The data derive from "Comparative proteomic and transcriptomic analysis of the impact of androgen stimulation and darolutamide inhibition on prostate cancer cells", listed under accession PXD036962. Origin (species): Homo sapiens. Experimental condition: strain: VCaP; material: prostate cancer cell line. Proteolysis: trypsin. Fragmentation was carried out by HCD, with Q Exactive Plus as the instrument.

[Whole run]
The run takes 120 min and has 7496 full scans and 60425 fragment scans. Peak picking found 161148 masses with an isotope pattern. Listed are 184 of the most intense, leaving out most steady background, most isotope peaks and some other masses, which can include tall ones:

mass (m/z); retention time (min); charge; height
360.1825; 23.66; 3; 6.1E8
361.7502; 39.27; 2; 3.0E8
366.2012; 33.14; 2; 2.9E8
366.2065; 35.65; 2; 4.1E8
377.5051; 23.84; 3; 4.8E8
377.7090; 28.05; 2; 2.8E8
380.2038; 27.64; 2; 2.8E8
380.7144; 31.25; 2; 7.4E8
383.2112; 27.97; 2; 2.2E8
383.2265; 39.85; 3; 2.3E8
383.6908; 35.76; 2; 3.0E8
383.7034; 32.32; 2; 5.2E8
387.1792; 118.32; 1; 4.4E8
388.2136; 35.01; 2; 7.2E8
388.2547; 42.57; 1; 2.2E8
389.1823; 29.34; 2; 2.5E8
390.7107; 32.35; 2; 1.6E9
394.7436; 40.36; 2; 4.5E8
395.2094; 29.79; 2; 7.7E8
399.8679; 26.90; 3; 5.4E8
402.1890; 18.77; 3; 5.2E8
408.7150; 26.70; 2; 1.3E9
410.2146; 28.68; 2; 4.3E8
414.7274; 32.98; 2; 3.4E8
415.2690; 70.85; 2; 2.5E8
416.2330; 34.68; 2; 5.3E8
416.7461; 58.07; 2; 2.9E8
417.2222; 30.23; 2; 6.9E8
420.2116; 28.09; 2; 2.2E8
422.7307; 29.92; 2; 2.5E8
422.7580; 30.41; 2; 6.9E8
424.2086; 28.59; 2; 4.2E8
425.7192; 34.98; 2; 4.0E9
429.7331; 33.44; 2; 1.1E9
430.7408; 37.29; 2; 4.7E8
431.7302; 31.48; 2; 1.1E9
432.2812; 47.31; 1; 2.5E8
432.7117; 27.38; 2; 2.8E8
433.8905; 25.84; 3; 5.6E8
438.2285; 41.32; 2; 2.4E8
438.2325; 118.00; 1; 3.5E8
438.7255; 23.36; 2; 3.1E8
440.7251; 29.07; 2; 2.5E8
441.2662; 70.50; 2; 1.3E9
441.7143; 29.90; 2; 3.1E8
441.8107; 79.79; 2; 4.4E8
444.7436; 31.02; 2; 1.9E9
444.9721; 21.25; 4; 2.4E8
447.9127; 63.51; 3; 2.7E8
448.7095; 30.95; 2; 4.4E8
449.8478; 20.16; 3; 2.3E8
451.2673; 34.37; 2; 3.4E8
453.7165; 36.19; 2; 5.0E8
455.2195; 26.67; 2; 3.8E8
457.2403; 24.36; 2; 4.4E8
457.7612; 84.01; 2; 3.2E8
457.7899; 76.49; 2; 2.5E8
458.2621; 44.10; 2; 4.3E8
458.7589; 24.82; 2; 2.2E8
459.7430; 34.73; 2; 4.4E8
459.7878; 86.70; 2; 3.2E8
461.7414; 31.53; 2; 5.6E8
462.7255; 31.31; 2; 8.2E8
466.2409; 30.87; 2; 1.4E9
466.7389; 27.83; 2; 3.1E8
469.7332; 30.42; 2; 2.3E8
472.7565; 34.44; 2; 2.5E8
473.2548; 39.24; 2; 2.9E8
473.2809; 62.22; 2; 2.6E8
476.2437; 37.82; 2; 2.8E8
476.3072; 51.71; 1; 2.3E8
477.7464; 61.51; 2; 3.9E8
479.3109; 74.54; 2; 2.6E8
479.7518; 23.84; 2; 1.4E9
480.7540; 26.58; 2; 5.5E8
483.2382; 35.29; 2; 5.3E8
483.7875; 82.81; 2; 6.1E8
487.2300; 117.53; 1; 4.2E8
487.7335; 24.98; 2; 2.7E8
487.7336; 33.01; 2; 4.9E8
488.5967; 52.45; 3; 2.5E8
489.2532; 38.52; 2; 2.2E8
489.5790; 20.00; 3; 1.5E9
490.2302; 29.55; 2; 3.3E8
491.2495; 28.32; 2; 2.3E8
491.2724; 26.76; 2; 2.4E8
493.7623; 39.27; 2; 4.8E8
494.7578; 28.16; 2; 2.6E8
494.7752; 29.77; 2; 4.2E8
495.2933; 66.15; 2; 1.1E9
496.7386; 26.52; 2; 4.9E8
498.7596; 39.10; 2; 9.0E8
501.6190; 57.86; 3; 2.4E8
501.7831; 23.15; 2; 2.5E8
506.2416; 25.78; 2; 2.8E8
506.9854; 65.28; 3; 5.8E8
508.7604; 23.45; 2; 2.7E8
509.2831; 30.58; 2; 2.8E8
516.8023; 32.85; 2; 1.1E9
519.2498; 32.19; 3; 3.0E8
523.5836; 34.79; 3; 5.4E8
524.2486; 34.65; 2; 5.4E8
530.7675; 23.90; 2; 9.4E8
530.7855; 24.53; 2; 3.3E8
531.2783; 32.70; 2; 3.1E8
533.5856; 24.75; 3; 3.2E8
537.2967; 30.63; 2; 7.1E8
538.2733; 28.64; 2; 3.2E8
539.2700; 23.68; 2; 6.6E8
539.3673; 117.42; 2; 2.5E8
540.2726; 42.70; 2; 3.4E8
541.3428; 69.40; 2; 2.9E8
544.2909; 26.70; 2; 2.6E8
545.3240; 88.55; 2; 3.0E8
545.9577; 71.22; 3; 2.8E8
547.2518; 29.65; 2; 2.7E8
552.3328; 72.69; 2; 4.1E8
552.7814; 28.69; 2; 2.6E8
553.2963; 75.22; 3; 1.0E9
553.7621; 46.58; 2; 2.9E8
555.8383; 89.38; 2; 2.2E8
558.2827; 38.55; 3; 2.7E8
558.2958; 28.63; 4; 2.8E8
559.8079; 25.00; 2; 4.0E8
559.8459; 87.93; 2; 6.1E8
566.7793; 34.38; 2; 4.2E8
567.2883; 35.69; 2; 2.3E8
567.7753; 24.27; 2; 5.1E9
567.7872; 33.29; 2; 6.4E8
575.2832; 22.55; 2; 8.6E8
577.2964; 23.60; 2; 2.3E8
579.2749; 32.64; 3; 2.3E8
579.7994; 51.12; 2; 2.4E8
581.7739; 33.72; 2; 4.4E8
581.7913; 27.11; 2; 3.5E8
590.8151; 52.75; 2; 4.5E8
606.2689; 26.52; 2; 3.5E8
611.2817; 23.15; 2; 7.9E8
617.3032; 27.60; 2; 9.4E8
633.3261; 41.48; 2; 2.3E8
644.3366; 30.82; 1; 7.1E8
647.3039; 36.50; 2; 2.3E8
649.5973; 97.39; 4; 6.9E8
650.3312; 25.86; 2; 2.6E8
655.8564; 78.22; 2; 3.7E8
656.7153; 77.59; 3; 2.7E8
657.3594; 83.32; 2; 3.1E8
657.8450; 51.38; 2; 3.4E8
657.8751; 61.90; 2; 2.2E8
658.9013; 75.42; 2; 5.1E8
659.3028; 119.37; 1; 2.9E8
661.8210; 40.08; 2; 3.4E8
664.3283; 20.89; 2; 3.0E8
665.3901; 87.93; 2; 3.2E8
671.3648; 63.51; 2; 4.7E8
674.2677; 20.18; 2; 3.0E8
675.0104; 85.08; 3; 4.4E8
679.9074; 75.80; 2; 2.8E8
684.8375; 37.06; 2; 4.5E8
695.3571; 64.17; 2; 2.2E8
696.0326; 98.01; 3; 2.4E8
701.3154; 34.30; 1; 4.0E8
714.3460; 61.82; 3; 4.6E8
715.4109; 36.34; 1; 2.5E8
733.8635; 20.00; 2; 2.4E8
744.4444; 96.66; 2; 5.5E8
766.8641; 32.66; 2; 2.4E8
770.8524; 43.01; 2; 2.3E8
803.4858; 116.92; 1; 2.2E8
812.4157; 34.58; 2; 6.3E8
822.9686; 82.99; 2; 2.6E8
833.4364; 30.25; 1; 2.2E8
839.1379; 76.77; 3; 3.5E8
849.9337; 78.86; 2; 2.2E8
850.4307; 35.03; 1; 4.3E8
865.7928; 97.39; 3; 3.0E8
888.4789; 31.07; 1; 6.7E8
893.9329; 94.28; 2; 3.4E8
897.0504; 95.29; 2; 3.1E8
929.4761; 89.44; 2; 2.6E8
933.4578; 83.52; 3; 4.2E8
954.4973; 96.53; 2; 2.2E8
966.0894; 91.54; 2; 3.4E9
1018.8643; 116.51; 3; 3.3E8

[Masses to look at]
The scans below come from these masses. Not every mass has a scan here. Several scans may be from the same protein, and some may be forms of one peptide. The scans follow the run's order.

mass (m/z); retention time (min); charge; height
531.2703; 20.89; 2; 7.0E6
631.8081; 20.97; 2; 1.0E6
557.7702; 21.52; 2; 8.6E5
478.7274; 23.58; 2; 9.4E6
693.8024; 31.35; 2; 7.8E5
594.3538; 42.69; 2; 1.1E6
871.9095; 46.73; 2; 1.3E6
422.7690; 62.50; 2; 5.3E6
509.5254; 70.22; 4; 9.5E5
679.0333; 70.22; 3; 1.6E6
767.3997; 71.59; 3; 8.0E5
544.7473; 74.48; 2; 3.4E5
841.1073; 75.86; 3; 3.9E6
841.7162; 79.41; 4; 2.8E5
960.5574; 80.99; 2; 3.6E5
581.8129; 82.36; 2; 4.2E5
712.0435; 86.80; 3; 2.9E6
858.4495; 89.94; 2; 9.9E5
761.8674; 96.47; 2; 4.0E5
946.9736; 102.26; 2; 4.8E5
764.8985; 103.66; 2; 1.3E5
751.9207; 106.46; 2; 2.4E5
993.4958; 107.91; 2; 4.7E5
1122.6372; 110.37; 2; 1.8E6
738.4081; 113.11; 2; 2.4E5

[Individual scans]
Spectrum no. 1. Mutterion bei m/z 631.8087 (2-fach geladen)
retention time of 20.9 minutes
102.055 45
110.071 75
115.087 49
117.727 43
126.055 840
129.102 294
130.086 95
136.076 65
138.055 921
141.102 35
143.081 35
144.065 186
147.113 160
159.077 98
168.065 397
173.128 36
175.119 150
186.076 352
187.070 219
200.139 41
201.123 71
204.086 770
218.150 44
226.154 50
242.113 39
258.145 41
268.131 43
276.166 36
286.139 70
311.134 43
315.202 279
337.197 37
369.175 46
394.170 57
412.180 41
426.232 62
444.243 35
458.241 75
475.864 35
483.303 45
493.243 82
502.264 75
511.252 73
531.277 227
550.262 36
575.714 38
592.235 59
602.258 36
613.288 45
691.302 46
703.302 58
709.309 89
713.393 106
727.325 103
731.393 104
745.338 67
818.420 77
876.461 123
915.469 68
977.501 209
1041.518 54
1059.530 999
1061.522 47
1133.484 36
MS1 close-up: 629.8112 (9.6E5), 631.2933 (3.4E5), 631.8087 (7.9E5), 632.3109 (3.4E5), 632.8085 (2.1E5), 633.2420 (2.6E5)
What each peak is:
102.055 immonium E
129.102 y1-H2O
130.086 y1-NH3
138.055 ox HexNAc fragment
144.065 ox HexNAc fragment
147.113 y1
168.065 ox HexNAc-2H2O
186.076 ox HexNAc-H2O
200.139 y2-H2O
201.123 y2-NH3
204.086 ox HexNAc
218.150 y2
242.113 b3
268.131 PST-H2O internal
286.139 PST internal
311.134 b4-H2O
315.202 y3
412.180 b5-H2O
426.232 y4-H2O
444.243 y4
458.241 y9++
511.252 b6-H2O
531.277 y5
727.325 b8-H2O
731.393 y7
745.338 b8
818.420 y8
915.469 y9
1059.530 Y0
Interpretation: SGPSTVSEPAK plus O-linked sugar of composition HexNAc1 (+203.079 Da), site not determined
Assignment confidence: probable
Not ruled out: -

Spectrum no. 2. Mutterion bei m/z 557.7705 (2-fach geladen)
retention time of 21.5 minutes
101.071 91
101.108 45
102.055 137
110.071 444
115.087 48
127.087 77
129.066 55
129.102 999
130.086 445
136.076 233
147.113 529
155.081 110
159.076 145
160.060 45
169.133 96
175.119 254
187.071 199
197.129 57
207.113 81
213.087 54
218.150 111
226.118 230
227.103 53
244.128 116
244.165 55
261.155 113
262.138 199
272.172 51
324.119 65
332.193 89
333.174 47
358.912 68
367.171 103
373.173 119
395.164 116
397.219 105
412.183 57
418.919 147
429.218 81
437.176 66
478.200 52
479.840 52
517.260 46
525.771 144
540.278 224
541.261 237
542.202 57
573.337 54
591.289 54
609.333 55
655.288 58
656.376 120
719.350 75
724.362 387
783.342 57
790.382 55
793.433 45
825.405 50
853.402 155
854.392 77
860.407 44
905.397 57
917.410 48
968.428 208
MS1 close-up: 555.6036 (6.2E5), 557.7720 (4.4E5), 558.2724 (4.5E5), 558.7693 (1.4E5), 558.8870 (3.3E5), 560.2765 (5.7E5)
What each peak is:
101.071 immonium Q
101.108 immonium K
110.071 immonium H
129.102 y1-H2O
130.086 y1-NH3
147.113 y1
159.076 a2
187.071 b2
244.128 y2-NH3
261.155 y2
332.193 y3
367.171 a4
395.164 b4
397.219 y7-CH4SO++
429.218 y7++
478.200 b5-CH4SO
525.771 precursor-CH4SO++
542.202 b5
573.337 y5
591.289 b6-CH4SO
655.288 b6
656.376 y6-CH4SO
719.350 b7-CH4SO
783.342 b7
790.382 b8-CH4SO
793.433 y7-CH4SO
854.392 b8
968.428 b9
Interpretation: DAAHM[+15.9949]LQANK
Assignment confidence: secure
Not ruled out: -

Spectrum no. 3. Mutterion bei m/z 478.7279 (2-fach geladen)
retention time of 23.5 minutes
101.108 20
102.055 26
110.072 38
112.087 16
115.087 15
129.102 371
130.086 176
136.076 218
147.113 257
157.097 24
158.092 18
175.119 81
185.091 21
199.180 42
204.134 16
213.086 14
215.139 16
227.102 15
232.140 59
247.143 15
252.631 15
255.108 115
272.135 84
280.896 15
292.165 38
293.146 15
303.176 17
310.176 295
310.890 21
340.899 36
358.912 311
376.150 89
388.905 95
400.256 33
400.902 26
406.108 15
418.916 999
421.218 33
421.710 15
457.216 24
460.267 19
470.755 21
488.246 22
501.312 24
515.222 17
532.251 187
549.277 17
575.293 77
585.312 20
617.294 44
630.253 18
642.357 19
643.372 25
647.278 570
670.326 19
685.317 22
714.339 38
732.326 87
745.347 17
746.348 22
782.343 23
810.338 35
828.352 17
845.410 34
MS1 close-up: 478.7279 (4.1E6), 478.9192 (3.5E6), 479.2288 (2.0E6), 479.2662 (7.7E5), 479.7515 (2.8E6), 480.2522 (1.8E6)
What each peak is:
101.108 immonium K
112.087 immonium R-NH3
129.102 y1-H2O
130.086 y1-NH3
136.076 immonium Y
147.113 y1
255.108 b2-NH3
272.135 b2
292.165 y2-H2O
293.146 y2-NH3
310.176 y2
376.150 PYD internal
421.218 y6++
515.222 b4-NH3
532.251 b4
630.253 b5-NH3
647.278 b5
685.317 y5
782.343 a6
810.338 b6
Interpretation: DRPYDYK
Assignment confidence: secure
Not ruled out: -

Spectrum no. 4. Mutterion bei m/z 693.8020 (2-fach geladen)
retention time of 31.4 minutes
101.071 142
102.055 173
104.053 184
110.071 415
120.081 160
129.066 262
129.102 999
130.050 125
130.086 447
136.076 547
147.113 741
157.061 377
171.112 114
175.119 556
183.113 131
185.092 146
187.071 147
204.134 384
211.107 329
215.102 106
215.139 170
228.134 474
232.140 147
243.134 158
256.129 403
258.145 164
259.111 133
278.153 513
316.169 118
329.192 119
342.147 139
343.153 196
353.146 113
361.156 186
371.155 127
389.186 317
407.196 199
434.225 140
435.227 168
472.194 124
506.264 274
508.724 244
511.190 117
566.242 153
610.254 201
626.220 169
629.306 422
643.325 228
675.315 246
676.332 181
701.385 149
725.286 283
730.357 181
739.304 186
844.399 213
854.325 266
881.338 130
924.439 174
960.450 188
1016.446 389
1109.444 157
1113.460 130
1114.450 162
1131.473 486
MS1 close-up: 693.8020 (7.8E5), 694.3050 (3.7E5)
What each peak is:
101.071 immonium Q
102.055 immonium E
104.053 immonium M
110.071 immonium H
129.066 a1
129.102 y1-H2O
130.086 y1-NH3
147.113 y1
157.061 b1
215.102 VD internal
228.134 a2
256.129 b2
278.153 y2
353.146 b3-H2O
371.155 b3
389.186 y3-H2O
407.196 y3
506.264 y4
508.724 y9++
566.242 y10++
643.325 y5
730.357 y6
844.399 y7
881.338 b8
1016.446 y9
1109.444 b10
1113.460 y10-H2O
1114.450 y10-NH3
1131.473 y10
Interpretation: [+27.9949]-QVDGDNSHVEMK
Assignment confidence: probable
Not ruled out: -

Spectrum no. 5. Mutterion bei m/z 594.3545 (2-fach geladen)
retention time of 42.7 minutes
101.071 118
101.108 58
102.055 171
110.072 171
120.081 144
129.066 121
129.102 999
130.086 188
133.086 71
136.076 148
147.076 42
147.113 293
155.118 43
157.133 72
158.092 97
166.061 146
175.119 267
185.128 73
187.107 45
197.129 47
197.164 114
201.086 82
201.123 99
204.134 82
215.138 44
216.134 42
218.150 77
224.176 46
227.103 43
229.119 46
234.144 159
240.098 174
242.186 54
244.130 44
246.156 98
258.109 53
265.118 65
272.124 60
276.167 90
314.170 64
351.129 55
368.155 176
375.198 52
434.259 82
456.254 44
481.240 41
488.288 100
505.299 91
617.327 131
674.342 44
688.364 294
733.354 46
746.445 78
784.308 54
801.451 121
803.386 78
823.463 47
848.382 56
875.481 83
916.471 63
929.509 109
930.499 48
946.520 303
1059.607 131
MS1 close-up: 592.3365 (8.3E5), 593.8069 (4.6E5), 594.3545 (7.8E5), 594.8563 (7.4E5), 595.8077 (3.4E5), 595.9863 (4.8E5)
What each peak is:
101.071 immonium Q
101.108 a1
102.055 immonium E
129.102 y1-H2O
130.086 y1-NH3
147.113 y1
216.134 y2-H2O
224.176 b2-H2O
234.144 y2
242.186 b2
314.170 LAE internal
434.259 y4
505.299 y5
746.445 y7
823.463 b8-H2O
875.481 y8
946.520 y9
1059.607 y10
Interpretation: KLAELQASLSK
Assignment confidence: secure
Not ruled out: -

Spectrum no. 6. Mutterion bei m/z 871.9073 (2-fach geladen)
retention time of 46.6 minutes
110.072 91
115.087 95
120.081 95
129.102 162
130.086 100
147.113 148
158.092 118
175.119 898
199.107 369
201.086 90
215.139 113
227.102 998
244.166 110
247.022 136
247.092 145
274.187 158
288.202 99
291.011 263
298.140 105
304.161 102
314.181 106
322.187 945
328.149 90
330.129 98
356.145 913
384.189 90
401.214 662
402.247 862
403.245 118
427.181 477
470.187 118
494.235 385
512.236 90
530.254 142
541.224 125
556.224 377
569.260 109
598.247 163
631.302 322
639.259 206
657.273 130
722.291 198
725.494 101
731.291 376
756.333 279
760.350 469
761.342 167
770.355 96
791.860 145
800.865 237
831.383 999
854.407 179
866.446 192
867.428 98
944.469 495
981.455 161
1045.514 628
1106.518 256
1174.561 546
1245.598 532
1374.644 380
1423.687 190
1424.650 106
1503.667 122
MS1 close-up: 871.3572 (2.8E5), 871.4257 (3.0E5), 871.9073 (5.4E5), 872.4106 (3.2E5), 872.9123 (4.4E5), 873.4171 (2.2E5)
What each peak is:
115.087 a2
158.092 y1-NH3
175.119 y1
199.107 PE-CO internal
201.086 EA internal
215.139 TL internal
227.102 PE internal
298.140 APE internal
304.161 y2
328.149 TEP internal
330.129 EEA internal
356.145 PEE internal
384.189 y3-NH3
401.214 y3
427.181 APEE internal
512.236 y4-H2O
530.254 y4
556.224 PEEAE internal
569.260 b6
631.302 y5
657.273 PEEAET internal
760.350 y6
791.860 y14-H2O++
800.865 y14++
831.383 y7
944.469 y8
1045.514 y9
1174.561 y10
1245.598 y11
1374.644 y12
1503.667 y13
Interpretation: AAPEEAETLAETEPER
Assignment confidence: secure
Not ruled out: -

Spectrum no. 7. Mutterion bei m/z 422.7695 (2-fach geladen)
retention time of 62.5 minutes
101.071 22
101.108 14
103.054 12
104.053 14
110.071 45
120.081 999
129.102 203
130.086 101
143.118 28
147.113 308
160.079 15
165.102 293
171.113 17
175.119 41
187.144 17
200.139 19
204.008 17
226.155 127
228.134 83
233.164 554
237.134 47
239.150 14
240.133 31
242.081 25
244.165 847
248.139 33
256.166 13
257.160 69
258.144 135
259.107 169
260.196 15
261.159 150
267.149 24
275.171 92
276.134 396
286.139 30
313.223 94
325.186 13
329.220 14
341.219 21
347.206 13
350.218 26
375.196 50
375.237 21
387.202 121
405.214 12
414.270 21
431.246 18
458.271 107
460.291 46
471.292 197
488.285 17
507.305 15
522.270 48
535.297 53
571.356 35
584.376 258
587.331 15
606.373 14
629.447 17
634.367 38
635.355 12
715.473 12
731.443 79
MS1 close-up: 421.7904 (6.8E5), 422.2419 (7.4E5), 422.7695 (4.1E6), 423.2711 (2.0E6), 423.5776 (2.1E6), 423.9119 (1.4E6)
What each peak is:
101.108 immonium K
120.081 immonium F
129.102 y1-H2O
130.086 y1-NH3
143.118 IG-CO internal
147.113 y1
171.113 IG internal
226.155 y2-H2O
228.134 IGG internal
233.164 a2
244.165 y2
261.159 b2
325.186 GGIP internal
341.219 IGGI internal
414.270 y4
460.291 a5
471.292 y5
488.285 b5
584.376 y6
731.443 y7
Interpretation: LFIGGIPK
Assignment confidence: secure
Not ruled out: -
Likely interfering peptide: VHIGQVIM[+15.9949]SIR (3+), giving y1 175.119, b2 237.134, b3 350.218, y3 375.237, y4 522.270, b5 535.297, b6 634.367, y5 635.355

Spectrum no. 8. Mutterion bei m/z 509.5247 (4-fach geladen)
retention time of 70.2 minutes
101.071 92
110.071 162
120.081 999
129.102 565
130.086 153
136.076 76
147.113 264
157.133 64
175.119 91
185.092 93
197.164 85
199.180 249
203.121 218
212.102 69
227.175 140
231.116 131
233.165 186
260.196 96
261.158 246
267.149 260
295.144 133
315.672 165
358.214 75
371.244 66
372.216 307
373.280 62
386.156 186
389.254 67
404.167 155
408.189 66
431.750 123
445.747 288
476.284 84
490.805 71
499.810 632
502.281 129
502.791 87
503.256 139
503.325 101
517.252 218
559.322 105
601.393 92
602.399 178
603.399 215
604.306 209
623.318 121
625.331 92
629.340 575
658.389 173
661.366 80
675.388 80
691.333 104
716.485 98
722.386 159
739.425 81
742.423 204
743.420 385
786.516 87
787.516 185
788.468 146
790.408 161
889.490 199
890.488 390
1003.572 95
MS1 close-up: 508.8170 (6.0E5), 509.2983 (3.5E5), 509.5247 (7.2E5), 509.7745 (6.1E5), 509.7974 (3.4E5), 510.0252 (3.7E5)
What each peak is:
101.071 immonium Q
110.071 immonium H
120.081 immonium F
129.102 y1-H2O
130.086 y1-NH3
147.113 y1
261.158 y2
315.672 b5++
372.216 b6++
386.156 b3-H2O
404.167 b3
445.747 b7++
503.256 y4
517.252 b4
604.306 y5
691.333 y6
743.420 b6
890.488 b7
1003.572 b8
Interpretation: HEHILLFLLNNSTNQNK
Assignment confidence: secure
Not ruled out: -

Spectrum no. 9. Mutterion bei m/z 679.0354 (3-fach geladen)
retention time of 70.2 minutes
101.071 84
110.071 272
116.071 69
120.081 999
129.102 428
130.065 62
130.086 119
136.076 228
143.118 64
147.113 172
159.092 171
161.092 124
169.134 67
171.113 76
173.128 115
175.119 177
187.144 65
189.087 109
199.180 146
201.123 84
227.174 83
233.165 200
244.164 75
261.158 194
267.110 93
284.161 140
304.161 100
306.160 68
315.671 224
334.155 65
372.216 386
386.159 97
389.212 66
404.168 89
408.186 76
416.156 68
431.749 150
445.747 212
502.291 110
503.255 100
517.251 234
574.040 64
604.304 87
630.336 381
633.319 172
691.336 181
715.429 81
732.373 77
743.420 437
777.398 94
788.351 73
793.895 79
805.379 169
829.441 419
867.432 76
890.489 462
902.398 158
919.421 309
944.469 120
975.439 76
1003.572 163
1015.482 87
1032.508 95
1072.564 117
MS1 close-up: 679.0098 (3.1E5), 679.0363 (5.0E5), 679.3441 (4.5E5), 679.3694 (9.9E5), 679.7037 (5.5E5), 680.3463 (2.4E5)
The same neutral mass as scan 8, in a different charge state and at about the same time. Recurring here: that scan's b7, b7++, b8, y1, y2, y4, y5 and y6.
What each peak is:
101.071 immonium Q
110.071 immonium H
120.081 immonium F
129.102 y1-H2O
130.086 y1-NH3
147.113 y1
199.180 IL-CO internal
227.174 IL internal
261.158 y2
267.110 b2
315.671 b5++
372.216 b6++
386.159 b3-H2O
389.212 y3
404.168 b3
445.747 b7++
502.291 b8++
503.255 y4
517.251 b4
604.304 y5
630.336 b5
691.336 y6
715.429 a6
743.420 b6
788.351 y7-NH3
805.379 y7
890.489 b7
902.398 y8-NH3
919.421 y8
1003.572 b8
1015.482 y9-NH3
1032.508 y9
Interpretation: HEHILLFLLNNSTNQNK
Assignment confidence: probable
Not ruled out: -
Likely interfering peptide: TSIFWNDVKDPVSIEER (3+), giving y1 175.119, b2 189.087, y2 304.161, y5 633.319, y7 829.441, y8 944.469, y9 1072.564

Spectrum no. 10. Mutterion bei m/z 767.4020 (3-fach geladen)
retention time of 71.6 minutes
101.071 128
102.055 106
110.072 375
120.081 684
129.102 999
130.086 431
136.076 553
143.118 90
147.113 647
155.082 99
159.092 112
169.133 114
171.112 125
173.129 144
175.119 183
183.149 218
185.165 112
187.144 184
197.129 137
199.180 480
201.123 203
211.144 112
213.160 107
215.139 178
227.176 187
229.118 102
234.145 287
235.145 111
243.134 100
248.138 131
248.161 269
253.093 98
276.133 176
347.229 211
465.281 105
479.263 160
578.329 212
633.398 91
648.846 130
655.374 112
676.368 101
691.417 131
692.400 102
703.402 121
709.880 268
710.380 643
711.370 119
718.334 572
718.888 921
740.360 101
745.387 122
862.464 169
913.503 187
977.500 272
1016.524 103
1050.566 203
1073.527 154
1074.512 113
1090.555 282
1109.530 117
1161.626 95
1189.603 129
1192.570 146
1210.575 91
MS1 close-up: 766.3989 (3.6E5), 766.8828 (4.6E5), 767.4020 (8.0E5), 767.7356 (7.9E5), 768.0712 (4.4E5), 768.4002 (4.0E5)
What each peak is:
101.071 immonium Q
102.055 immonium E
110.072 immonium H
129.102 y1-H2O
130.086 y1-NH3
136.076 immonium Y
147.113 y1
199.180 a2
227.176 b2
234.145 y2
479.263 b4
578.329 b5
691.417 b6
718.334 y7
718.888 b13-H2O++
1016.524 y10
Interpretation: LLDHVLIEMGYGLKPSGQDSK
Assignment confidence: probable
Not ruled out: -

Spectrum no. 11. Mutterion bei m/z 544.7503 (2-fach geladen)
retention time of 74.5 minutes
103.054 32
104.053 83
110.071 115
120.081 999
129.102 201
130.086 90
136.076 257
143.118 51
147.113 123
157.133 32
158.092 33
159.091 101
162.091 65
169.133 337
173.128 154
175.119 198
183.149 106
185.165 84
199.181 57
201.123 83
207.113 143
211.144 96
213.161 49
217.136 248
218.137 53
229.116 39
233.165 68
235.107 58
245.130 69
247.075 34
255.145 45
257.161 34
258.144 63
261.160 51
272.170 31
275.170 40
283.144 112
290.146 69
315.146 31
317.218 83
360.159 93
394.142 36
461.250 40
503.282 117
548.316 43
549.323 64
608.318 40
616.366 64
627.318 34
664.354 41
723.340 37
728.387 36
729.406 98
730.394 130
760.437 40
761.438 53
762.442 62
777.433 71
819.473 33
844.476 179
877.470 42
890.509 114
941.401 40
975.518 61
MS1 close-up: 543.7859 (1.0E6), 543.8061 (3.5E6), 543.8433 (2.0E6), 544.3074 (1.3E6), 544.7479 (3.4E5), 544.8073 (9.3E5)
What each peak is:
104.053 immonium M
120.081 immonium F
129.102 y1-H2O
130.086 y1-NH3
147.113 y1
159.091 immonium W
207.113 a2
235.107 b2
257.161 y2-H2O
258.144 y2-NH3
275.170 y2
394.142 MDF internal
461.250 y3
608.318 y4
723.340 y5
941.401 y7
Interpretation: FSMDFWQK
Assignment confidence: secure
Not ruled out: -

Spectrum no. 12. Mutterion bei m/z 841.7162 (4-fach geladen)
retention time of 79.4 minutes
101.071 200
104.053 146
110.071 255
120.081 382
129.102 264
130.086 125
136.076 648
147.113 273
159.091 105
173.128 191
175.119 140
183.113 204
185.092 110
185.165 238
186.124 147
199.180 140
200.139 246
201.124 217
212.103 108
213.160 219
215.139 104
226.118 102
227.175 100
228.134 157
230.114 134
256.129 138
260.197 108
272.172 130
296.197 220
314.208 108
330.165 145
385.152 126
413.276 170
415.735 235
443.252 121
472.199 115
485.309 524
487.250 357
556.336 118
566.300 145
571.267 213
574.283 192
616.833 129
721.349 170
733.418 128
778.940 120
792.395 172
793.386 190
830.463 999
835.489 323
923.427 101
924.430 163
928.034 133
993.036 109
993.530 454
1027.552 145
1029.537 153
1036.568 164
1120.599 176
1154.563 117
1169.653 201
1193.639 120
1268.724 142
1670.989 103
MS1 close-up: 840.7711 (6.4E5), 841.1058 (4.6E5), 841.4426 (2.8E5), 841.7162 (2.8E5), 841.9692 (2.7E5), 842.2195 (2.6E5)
What each peak is:
101.071 immonium Q
104.053 immonium M
110.071 immonium H
129.102 y1-H2O
130.086 y1-NH3
136.076 immonium Y
147.113 y1
260.197 y2
330.165 b3
415.735 y8++
443.252 b4
556.336 b5
733.418 y7
778.940 b14++
830.463 y8
835.489 b15++
993.036 b18++
993.530 y9
1027.552 b19-H2O++
1036.568 b19++
1120.599 b21-H2O++
1193.639 y11
Interpretation: TDLLLVNHKPSPQIIPSMSVSIYPSSAEVLK
Assignment confidence: probable
Not ruled out: -
Likely interfering peptide: VTLVVGASQDIIPQLK (2+), giving b2 201.124, b3 314.208, b4 413.276, y4 485.309, y11 1169.653, y12 1268.724

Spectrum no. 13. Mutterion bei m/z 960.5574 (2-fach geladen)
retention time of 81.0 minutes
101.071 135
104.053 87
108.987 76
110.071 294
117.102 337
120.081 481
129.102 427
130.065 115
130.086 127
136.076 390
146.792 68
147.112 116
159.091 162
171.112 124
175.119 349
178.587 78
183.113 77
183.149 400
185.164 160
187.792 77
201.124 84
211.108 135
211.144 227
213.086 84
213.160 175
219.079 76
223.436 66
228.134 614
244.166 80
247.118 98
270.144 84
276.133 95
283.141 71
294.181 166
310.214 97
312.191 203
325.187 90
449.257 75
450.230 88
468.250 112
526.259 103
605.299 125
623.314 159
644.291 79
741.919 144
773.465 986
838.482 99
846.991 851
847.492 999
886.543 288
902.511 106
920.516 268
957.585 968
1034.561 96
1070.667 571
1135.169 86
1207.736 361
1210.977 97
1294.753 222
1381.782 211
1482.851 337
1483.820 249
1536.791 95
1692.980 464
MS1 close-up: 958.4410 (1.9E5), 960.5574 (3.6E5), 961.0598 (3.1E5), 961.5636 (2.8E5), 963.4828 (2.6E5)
What each peak is:
101.071 immonium Q
110.071 immonium H
120.081 immonium F
175.119 y1
183.149 PI-CO internal
211.108 b2-NH3
211.144 PI internal
228.134 b2
276.133 FQ internal
294.181 PIT-H2O internal
312.191 PIT internal
325.187 b3
623.314 PITSSH internal
741.919 y13++
773.465 y6
838.482 y15-NH3++
846.991 y15++
847.492 y15++ M+1
886.543 y7
902.511 y16-NH3++
957.585 y8
1034.561 b10
1070.667 y9
1207.736 y10
1294.753 y11
1381.782 y12
1482.851 y13
1692.980 y15
Interpretation: VQPITSSHLALPFQIIR
Assignment confidence: secure
Not ruled out: -

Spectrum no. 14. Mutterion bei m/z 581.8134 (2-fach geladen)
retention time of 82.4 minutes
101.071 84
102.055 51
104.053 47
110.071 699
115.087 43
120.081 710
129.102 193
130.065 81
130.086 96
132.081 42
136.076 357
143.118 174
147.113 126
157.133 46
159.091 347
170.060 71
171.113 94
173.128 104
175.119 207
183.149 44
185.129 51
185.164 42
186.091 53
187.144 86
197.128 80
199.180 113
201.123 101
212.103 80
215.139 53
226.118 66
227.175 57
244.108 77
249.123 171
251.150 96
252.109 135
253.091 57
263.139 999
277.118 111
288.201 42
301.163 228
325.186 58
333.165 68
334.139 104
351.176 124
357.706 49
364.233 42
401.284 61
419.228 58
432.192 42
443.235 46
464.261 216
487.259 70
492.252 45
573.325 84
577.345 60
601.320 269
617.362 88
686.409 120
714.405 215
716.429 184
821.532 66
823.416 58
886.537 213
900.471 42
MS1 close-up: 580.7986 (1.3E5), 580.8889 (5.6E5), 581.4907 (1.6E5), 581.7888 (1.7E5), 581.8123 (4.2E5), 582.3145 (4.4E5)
What each peak is:
110.071 immonium H
120.081 immonium F
159.091 immonium W
251.150 LH internal
252.109 b2
263.139 y2
301.163 b5++
333.165 b3-H2O
351.176 b3
357.706 b6++
364.233 LHL internal
464.261 b4
573.325 a5
601.320 b5
686.409 a6
714.405 b6
900.471 b7
Interpretation: HNVLHLWPF
Assignment confidence: secure
Not ruled out: -

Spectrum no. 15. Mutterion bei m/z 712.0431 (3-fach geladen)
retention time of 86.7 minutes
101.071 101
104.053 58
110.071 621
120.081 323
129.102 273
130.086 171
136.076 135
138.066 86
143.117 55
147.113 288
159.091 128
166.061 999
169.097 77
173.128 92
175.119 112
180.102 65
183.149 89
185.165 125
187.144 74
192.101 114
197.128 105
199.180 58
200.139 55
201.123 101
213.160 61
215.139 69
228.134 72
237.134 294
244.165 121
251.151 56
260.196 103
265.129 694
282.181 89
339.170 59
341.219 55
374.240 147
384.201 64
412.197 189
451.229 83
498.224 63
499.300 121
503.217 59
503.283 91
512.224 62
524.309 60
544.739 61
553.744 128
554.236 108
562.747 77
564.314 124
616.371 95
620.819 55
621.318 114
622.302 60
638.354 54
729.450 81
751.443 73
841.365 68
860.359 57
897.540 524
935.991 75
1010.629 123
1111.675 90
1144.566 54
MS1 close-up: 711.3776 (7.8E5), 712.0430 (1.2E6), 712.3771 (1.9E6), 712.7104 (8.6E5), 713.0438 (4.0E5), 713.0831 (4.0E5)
What each peak is:
110.071 immonium H
120.081 immonium F
129.102 y1-H2O
130.086 y1-NH3
138.066 a1
147.113 y1
159.091 immonium W
166.061 b1
169.097 PA internal
187.144 TL-CO internal
197.128 TL-H2O internal
200.139 NL-CO internal
215.139 TL internal
228.134 NL internal
237.134 a2
260.196 y2
265.129 b2
282.181 LPA internal
374.240 y3
384.201 a3
412.197 b3
503.217 b9-H2O++
503.283 y4
512.224 b9++
524.309 PALLE internal
553.744 b10-H2O++
562.747 b10++
616.371 y5
638.354 PALLEN internal
729.450 y6
897.540 y8
1010.629 y9
1111.675 y10
Interpretation: [+27.9949]-HVFWGSGSHTLPALLENLK
Assignment confidence: probable
Not ruled out: -

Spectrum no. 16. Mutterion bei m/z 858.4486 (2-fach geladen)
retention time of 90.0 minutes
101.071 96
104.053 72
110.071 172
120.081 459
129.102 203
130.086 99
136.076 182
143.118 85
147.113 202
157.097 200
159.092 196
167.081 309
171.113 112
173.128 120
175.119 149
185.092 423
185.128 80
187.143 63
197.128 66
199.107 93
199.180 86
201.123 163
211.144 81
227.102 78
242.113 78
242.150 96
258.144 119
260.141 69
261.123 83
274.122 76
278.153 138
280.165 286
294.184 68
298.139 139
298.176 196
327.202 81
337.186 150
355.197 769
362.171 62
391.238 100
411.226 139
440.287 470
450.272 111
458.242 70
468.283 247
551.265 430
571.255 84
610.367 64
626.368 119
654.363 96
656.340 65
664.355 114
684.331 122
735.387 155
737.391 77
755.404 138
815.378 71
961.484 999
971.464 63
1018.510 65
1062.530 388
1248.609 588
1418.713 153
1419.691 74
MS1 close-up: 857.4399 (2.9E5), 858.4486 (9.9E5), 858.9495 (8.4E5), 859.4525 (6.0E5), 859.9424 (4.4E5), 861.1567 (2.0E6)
What each peak is:
104.053 immonium M
129.102 y1-H2O
130.086 y1-NH3
143.118 LG-CO internal
147.113 y1
157.097 a2
159.092 immonium W
167.081 b2-H2O
171.113 LG internal
173.128 SL-CO internal
185.092 b2
185.128 AI internal
199.107 TP internal
201.123 SL internal
227.102 PE internal
258.144 SLG internal
260.141 y2-H2O
261.123 y2-NH3
274.122 IC[+57.0215] internal
278.153 y2
280.165 b3-H2O
298.139 PEA internal
298.176 b3
327.202 a4
337.186 b4-H2O
355.197 b4
391.238 y3
411.226 PEAI internal
440.287 a5
450.272 b5-H2O
458.242 GIWT internal
468.283 b5
551.265 y4
571.255 PEAIC[+57.0215] internal
626.368 a6
654.363 b6
664.355 y5
735.387 y6
737.391 b7-H2O
755.404 b7
961.484 y8
1062.530 y9
1248.609 y10
1418.713 y12
Interpretation: PSLGIWTPEAIC[+57.0215]LMK
Assignment confidence: secure
Not ruled out: -

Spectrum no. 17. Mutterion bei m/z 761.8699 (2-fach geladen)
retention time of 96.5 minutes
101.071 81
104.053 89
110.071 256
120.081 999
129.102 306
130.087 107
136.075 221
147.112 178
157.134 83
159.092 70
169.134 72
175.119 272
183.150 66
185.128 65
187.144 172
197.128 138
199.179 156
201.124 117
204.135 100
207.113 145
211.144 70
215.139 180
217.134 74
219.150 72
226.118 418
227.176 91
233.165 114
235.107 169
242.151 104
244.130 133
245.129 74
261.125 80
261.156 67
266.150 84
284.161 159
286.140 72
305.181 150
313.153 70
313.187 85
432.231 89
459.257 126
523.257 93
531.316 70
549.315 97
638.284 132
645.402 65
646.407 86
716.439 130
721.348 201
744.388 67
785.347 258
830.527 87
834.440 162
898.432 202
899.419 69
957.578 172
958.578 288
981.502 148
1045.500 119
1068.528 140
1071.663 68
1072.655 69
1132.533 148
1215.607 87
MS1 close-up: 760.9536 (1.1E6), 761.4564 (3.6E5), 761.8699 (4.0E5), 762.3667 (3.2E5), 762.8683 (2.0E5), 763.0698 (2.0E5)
What each peak is:
104.053 immonium M
120.081 immonium F
129.102 y1-H2O
130.087 y1-NH3
147.112 y1
204.135 y2
226.118 b3-H2O
244.130 b3
305.181 y3
459.257 y5-CH4SO
523.257 y5
638.284 y6
721.348 y7-CH4SO
785.347 y7
898.432 y8
981.502 y9-CH4SO
1045.500 y9
1068.528 y10-CH4SO
1132.533 y10
1215.607 y11-CH4SO
Interpretation: GSVFSFLFDM[+15.9949]ATGK
Assignment confidence: secure
Not ruled out: -

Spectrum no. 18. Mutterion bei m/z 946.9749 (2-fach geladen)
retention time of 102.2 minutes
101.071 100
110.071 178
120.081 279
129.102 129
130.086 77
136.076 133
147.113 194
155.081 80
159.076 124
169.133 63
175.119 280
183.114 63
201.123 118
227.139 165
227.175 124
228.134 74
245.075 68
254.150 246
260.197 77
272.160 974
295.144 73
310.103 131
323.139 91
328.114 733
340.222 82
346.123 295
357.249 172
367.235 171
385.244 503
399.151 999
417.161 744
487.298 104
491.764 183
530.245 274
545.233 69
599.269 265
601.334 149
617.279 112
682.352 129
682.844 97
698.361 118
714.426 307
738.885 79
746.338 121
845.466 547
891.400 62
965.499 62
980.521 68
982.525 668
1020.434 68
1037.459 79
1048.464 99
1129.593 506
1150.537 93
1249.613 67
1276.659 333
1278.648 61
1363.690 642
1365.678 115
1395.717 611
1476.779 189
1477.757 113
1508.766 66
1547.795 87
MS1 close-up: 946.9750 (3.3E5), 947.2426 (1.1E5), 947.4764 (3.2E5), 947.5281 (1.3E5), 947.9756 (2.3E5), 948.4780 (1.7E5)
What each peak is:
110.071 immonium H
120.081 immonium F
175.119 y1
183.114 LS-H2O internal
201.123 LS internal
228.134 LN internal
245.075 b2
254.150 ALS-H2O internal
272.160 ALS internal
295.144 FF internal
328.114 b3-H2O
346.123 b3
399.151 b4-H2O
417.161 b4
487.298 y5
491.764 y9++
530.245 b5
599.269 b6-H2O
601.334 y6
617.279 b6
682.352 y12++
714.426 y7
738.885 y13++
746.338 b7-H2O
845.466 y8
965.499 y9-NH3
982.525 y9
1048.464 b9
1129.593 y10
1276.659 y11
1363.690 y12
1476.779 y13
Interpretation: [+27.9949]-DTTALSFFHMLNGAALR
Assignment confidence: probable
Not ruled out: -

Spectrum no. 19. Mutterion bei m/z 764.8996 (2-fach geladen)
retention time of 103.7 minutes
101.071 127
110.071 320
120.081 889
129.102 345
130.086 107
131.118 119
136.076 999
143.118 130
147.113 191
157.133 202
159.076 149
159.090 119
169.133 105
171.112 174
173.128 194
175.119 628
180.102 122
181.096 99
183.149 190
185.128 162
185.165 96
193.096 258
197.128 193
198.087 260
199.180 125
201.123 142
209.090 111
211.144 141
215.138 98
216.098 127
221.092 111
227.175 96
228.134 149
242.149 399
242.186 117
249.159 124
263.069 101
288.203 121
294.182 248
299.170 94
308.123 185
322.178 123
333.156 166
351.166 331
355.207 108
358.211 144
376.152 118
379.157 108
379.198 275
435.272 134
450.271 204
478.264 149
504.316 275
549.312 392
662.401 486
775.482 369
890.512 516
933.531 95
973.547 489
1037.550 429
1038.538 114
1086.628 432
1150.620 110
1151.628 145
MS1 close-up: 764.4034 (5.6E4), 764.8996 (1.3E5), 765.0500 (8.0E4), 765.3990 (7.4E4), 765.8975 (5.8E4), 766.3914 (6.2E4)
What each peak is:
120.081 immonium F
136.076 immonium Y
159.076 b2
175.119 y1
198.087 b3-H2O
216.098 b3
288.203 y2
308.123 SGY internal
351.166 a4
376.152 LM[+15.9949]D internal
379.157 b4
435.272 y3
549.312 y4
662.401 y5
775.482 y6
890.512 y7
973.547 y8-CH4SO
1037.550 y8
1086.628 y9-CH4SO
1150.620 y9
1151.628 y9 M+1
Interpretation: ASGYLM[+15.9949]DLINFLR
Assignment confidence: secure
Not ruled out: -

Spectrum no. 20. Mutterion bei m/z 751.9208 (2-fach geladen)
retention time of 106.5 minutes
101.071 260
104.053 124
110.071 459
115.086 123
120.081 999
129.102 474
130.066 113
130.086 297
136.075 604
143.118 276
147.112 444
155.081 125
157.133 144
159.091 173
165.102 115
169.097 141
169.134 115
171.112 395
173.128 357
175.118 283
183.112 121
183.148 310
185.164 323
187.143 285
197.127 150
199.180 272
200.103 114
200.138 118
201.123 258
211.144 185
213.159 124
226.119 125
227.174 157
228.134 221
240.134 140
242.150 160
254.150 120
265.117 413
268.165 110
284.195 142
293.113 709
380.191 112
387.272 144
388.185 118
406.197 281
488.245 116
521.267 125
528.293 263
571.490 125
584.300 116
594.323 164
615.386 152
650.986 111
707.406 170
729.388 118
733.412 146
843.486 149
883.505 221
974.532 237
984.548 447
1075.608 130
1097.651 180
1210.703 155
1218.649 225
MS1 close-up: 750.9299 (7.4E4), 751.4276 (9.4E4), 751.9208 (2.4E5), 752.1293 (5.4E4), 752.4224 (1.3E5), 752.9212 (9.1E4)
What each peak is:
104.053 immonium M
110.071 immonium H
129.102 y1-H2O
130.086 y1-NH3
136.075 immonium Y
147.112 y1
265.117 a2
293.113 b2
380.191 LEH internal
388.185 b3-H2O
406.197 b3
528.293 y4
733.412 b6
883.505 y7
984.548 y8
Interpretation: EYLITLLEHLMK
Assignment confidence: secure
Not ruled out: -

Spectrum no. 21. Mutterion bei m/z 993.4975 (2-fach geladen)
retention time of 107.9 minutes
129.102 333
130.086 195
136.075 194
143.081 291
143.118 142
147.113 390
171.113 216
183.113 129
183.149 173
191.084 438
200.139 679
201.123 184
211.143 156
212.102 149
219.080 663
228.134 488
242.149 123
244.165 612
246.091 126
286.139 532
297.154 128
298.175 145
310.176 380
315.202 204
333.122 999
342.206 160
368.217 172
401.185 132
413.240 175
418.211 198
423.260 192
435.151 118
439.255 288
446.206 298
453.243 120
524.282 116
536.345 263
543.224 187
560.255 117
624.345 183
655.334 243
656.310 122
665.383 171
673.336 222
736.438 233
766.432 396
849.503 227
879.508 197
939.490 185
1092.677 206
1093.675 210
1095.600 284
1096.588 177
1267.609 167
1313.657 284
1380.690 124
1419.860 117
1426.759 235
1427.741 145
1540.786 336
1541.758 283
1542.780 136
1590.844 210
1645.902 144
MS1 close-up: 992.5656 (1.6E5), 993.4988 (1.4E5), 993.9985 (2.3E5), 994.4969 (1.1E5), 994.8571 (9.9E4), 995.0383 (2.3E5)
What each peak is:
129.102 y1-H2O
130.086 y1-NH3
136.075 immonium Y
147.113 y1
191.084 a2
200.139 NI-CO internal
219.080 b2
228.134 NI internal
246.091 MN internal
310.176 y2
333.122 b3
418.211 a4
423.260 y3
435.151 W[+31.9898]SE internal
446.206 b4
536.345 y4
543.224 b5-NH3
560.255 b5
656.310 b6-NH3
665.383 y5
673.336 b6
766.432 y6
879.508 y7
1095.600 y9
1313.657 y10
1426.759 y11
1540.786 y12
Interpretation: SMNINLW[+31.9898]SEITELLYK
Assignment confidence: probable
Not ruled out: -

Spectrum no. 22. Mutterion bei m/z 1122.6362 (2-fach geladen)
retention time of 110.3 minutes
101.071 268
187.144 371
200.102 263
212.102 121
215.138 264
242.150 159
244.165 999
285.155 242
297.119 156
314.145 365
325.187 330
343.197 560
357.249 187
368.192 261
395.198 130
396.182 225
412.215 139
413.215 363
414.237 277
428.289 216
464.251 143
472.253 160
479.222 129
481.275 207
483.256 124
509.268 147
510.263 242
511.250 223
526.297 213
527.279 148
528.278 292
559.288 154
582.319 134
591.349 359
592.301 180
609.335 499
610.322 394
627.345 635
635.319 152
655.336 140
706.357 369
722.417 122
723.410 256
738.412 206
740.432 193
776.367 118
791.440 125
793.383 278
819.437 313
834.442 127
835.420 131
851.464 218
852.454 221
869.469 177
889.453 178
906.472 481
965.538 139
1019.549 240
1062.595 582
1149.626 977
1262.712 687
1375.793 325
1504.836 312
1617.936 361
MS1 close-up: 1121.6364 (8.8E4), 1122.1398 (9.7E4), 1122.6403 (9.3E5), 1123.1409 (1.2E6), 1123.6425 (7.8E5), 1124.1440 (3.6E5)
What each peak is:
101.071 immonium Q
187.144 a2
200.102 QA internal
212.102 PN internal
215.138 b2
242.150 IQ internal
244.165 y2
285.155 ANV internal
314.145 QAN internal
325.187 b3-H2O
343.197 b3
357.249 y3
412.215 ISPN internal
413.215 QANV internal
414.237 b4
428.289 y4
472.253 PNLF internal
510.263 b5-H2O
511.250 b5-NH3
528.278 b5
591.349 y5
609.335 b6-H2O
610.322 b6-NH3
627.345 b6
635.319 PNLFY internal
706.357 PNLFYA internal
722.417 b7-H2O
738.412 y6
740.432 b7
851.464 b8-H2O
869.469 b8
965.538 y8
1062.595 y9
1149.626 y10
1262.712 y11
1375.793 y12
1504.836 y13
1617.936 y14
Interpretation: TIQANVLEIISPNLFYALPK
Assignment confidence: secure
Not ruled out: -

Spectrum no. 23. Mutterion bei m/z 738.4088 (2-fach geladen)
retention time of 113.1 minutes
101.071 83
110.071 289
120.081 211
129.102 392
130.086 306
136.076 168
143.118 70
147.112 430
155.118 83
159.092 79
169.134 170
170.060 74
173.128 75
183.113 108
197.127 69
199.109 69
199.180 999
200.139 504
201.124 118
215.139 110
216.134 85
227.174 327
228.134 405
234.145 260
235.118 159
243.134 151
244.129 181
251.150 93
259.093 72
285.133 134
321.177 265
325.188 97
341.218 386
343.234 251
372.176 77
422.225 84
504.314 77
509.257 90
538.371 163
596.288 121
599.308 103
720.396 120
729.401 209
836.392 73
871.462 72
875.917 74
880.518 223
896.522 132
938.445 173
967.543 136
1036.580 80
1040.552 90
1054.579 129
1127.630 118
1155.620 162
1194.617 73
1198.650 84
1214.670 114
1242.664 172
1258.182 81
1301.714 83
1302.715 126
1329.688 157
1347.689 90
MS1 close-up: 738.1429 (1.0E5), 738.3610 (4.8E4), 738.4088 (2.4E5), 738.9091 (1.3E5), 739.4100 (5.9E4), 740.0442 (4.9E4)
What each peak is:
129.102 y1-H2O
130.086 y1-NH3
147.112 y1
216.134 y2-H2O
234.145 y2
321.177 y3
343.234 b3
729.401 precursor-H2O++
896.522 b9
1127.630 a11
1155.620 b11
1214.670 a12
1242.664 b12
1329.688 b13
1347.689 y13
Interpretation: KITSRAAAPVC[+57.0215]SSK
Assignment confidence: uncertain
Not ruled out: -

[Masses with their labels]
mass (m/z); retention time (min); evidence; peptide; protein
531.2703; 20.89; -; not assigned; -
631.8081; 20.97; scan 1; SGPSTVSEPAK plus O-linked sugar of composition HexNAc1 (+203.079 Da), site not determined; NFRKB
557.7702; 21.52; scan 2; DAAHM[+15.9949]LQANK; SPAG7
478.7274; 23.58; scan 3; DRPYDYK; SLK
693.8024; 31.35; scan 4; [+27.9949]-QVDGDNSHVEMK; TFRC
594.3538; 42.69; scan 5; KLAELQASLSK; TDRD1
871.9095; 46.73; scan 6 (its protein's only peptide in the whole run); AAPEEAETLAETEPER; NKX3-1 (rests on one peptide)
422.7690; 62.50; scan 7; LFIGGIPK; RBM47
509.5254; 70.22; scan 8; HEHILLFLLNNSTNQNK; TDRD1
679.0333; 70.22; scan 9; HEHILLFLLNNSTNQNK; TDRD1
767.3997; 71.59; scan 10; LLDHVLIEMGYGLKPSGQDSK; TDRD1
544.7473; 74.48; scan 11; FSMDFWQK; EED
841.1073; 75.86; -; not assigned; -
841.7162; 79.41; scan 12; TDLLLVNHKPSPQIIPSMSVSIYPSSAEVLK; KDM6A
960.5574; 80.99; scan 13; VQPITSSHLALPFQIIR; TDRD1
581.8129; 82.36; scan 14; HNVLHLWPF; MICAL1
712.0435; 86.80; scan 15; [+27.9949]-HVFWGSGSHTLPALLENLK; TFRC
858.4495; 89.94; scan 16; PSLGIWTPEAIC[+57.0215]LMK; TDRD1
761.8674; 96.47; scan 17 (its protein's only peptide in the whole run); GSVFSFLFDM[+15.9949]ATGK; WDR13 (rests on one peptide)
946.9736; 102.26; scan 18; [+27.9949]-DTTALSFFHMLNGAALR; LRPPRC
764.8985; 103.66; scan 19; ASGYLM[+15.9949]DLINFLR; EXOC6
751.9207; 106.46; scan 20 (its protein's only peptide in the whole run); EYLITLLEHLMK; BUB1 (rests on one peptide)
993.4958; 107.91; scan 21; SMNINLW[+31.9898]SEITELLYK; LRPPRC
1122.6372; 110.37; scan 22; TIQANVLEIISPNLFYALPK; TDRD1
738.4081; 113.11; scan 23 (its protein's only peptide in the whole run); KITSRAAAPVC[+57.0215]SSK (uncertain); CREBRF, if the peptide is right (rests on one peptide)

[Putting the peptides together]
- Scans 4 and 15: 2 peptides of Transferrin receptor protein 1 (TFRC, P02786). These scans cover residues 28-39 and 699-717 of its 760 residues.
- Scans 5, 8, 9, 10, 13, 16 and 22: 6 peptides of Tudor domain-containing protein 1 (TDRD1, Q9BXT4). These scans cover residues 435-455, 519-529, 614-628, 941-960, 1038-1054 and 1154-1170 of its 1180 residues.
- Scans 18 and 21: 2 peptides of Leucine-rich PPR motif-containing protein, mitochondrial (LRPPRC, P42704). These scans cover residues 551-566 and 783-799 of its 1394 residues.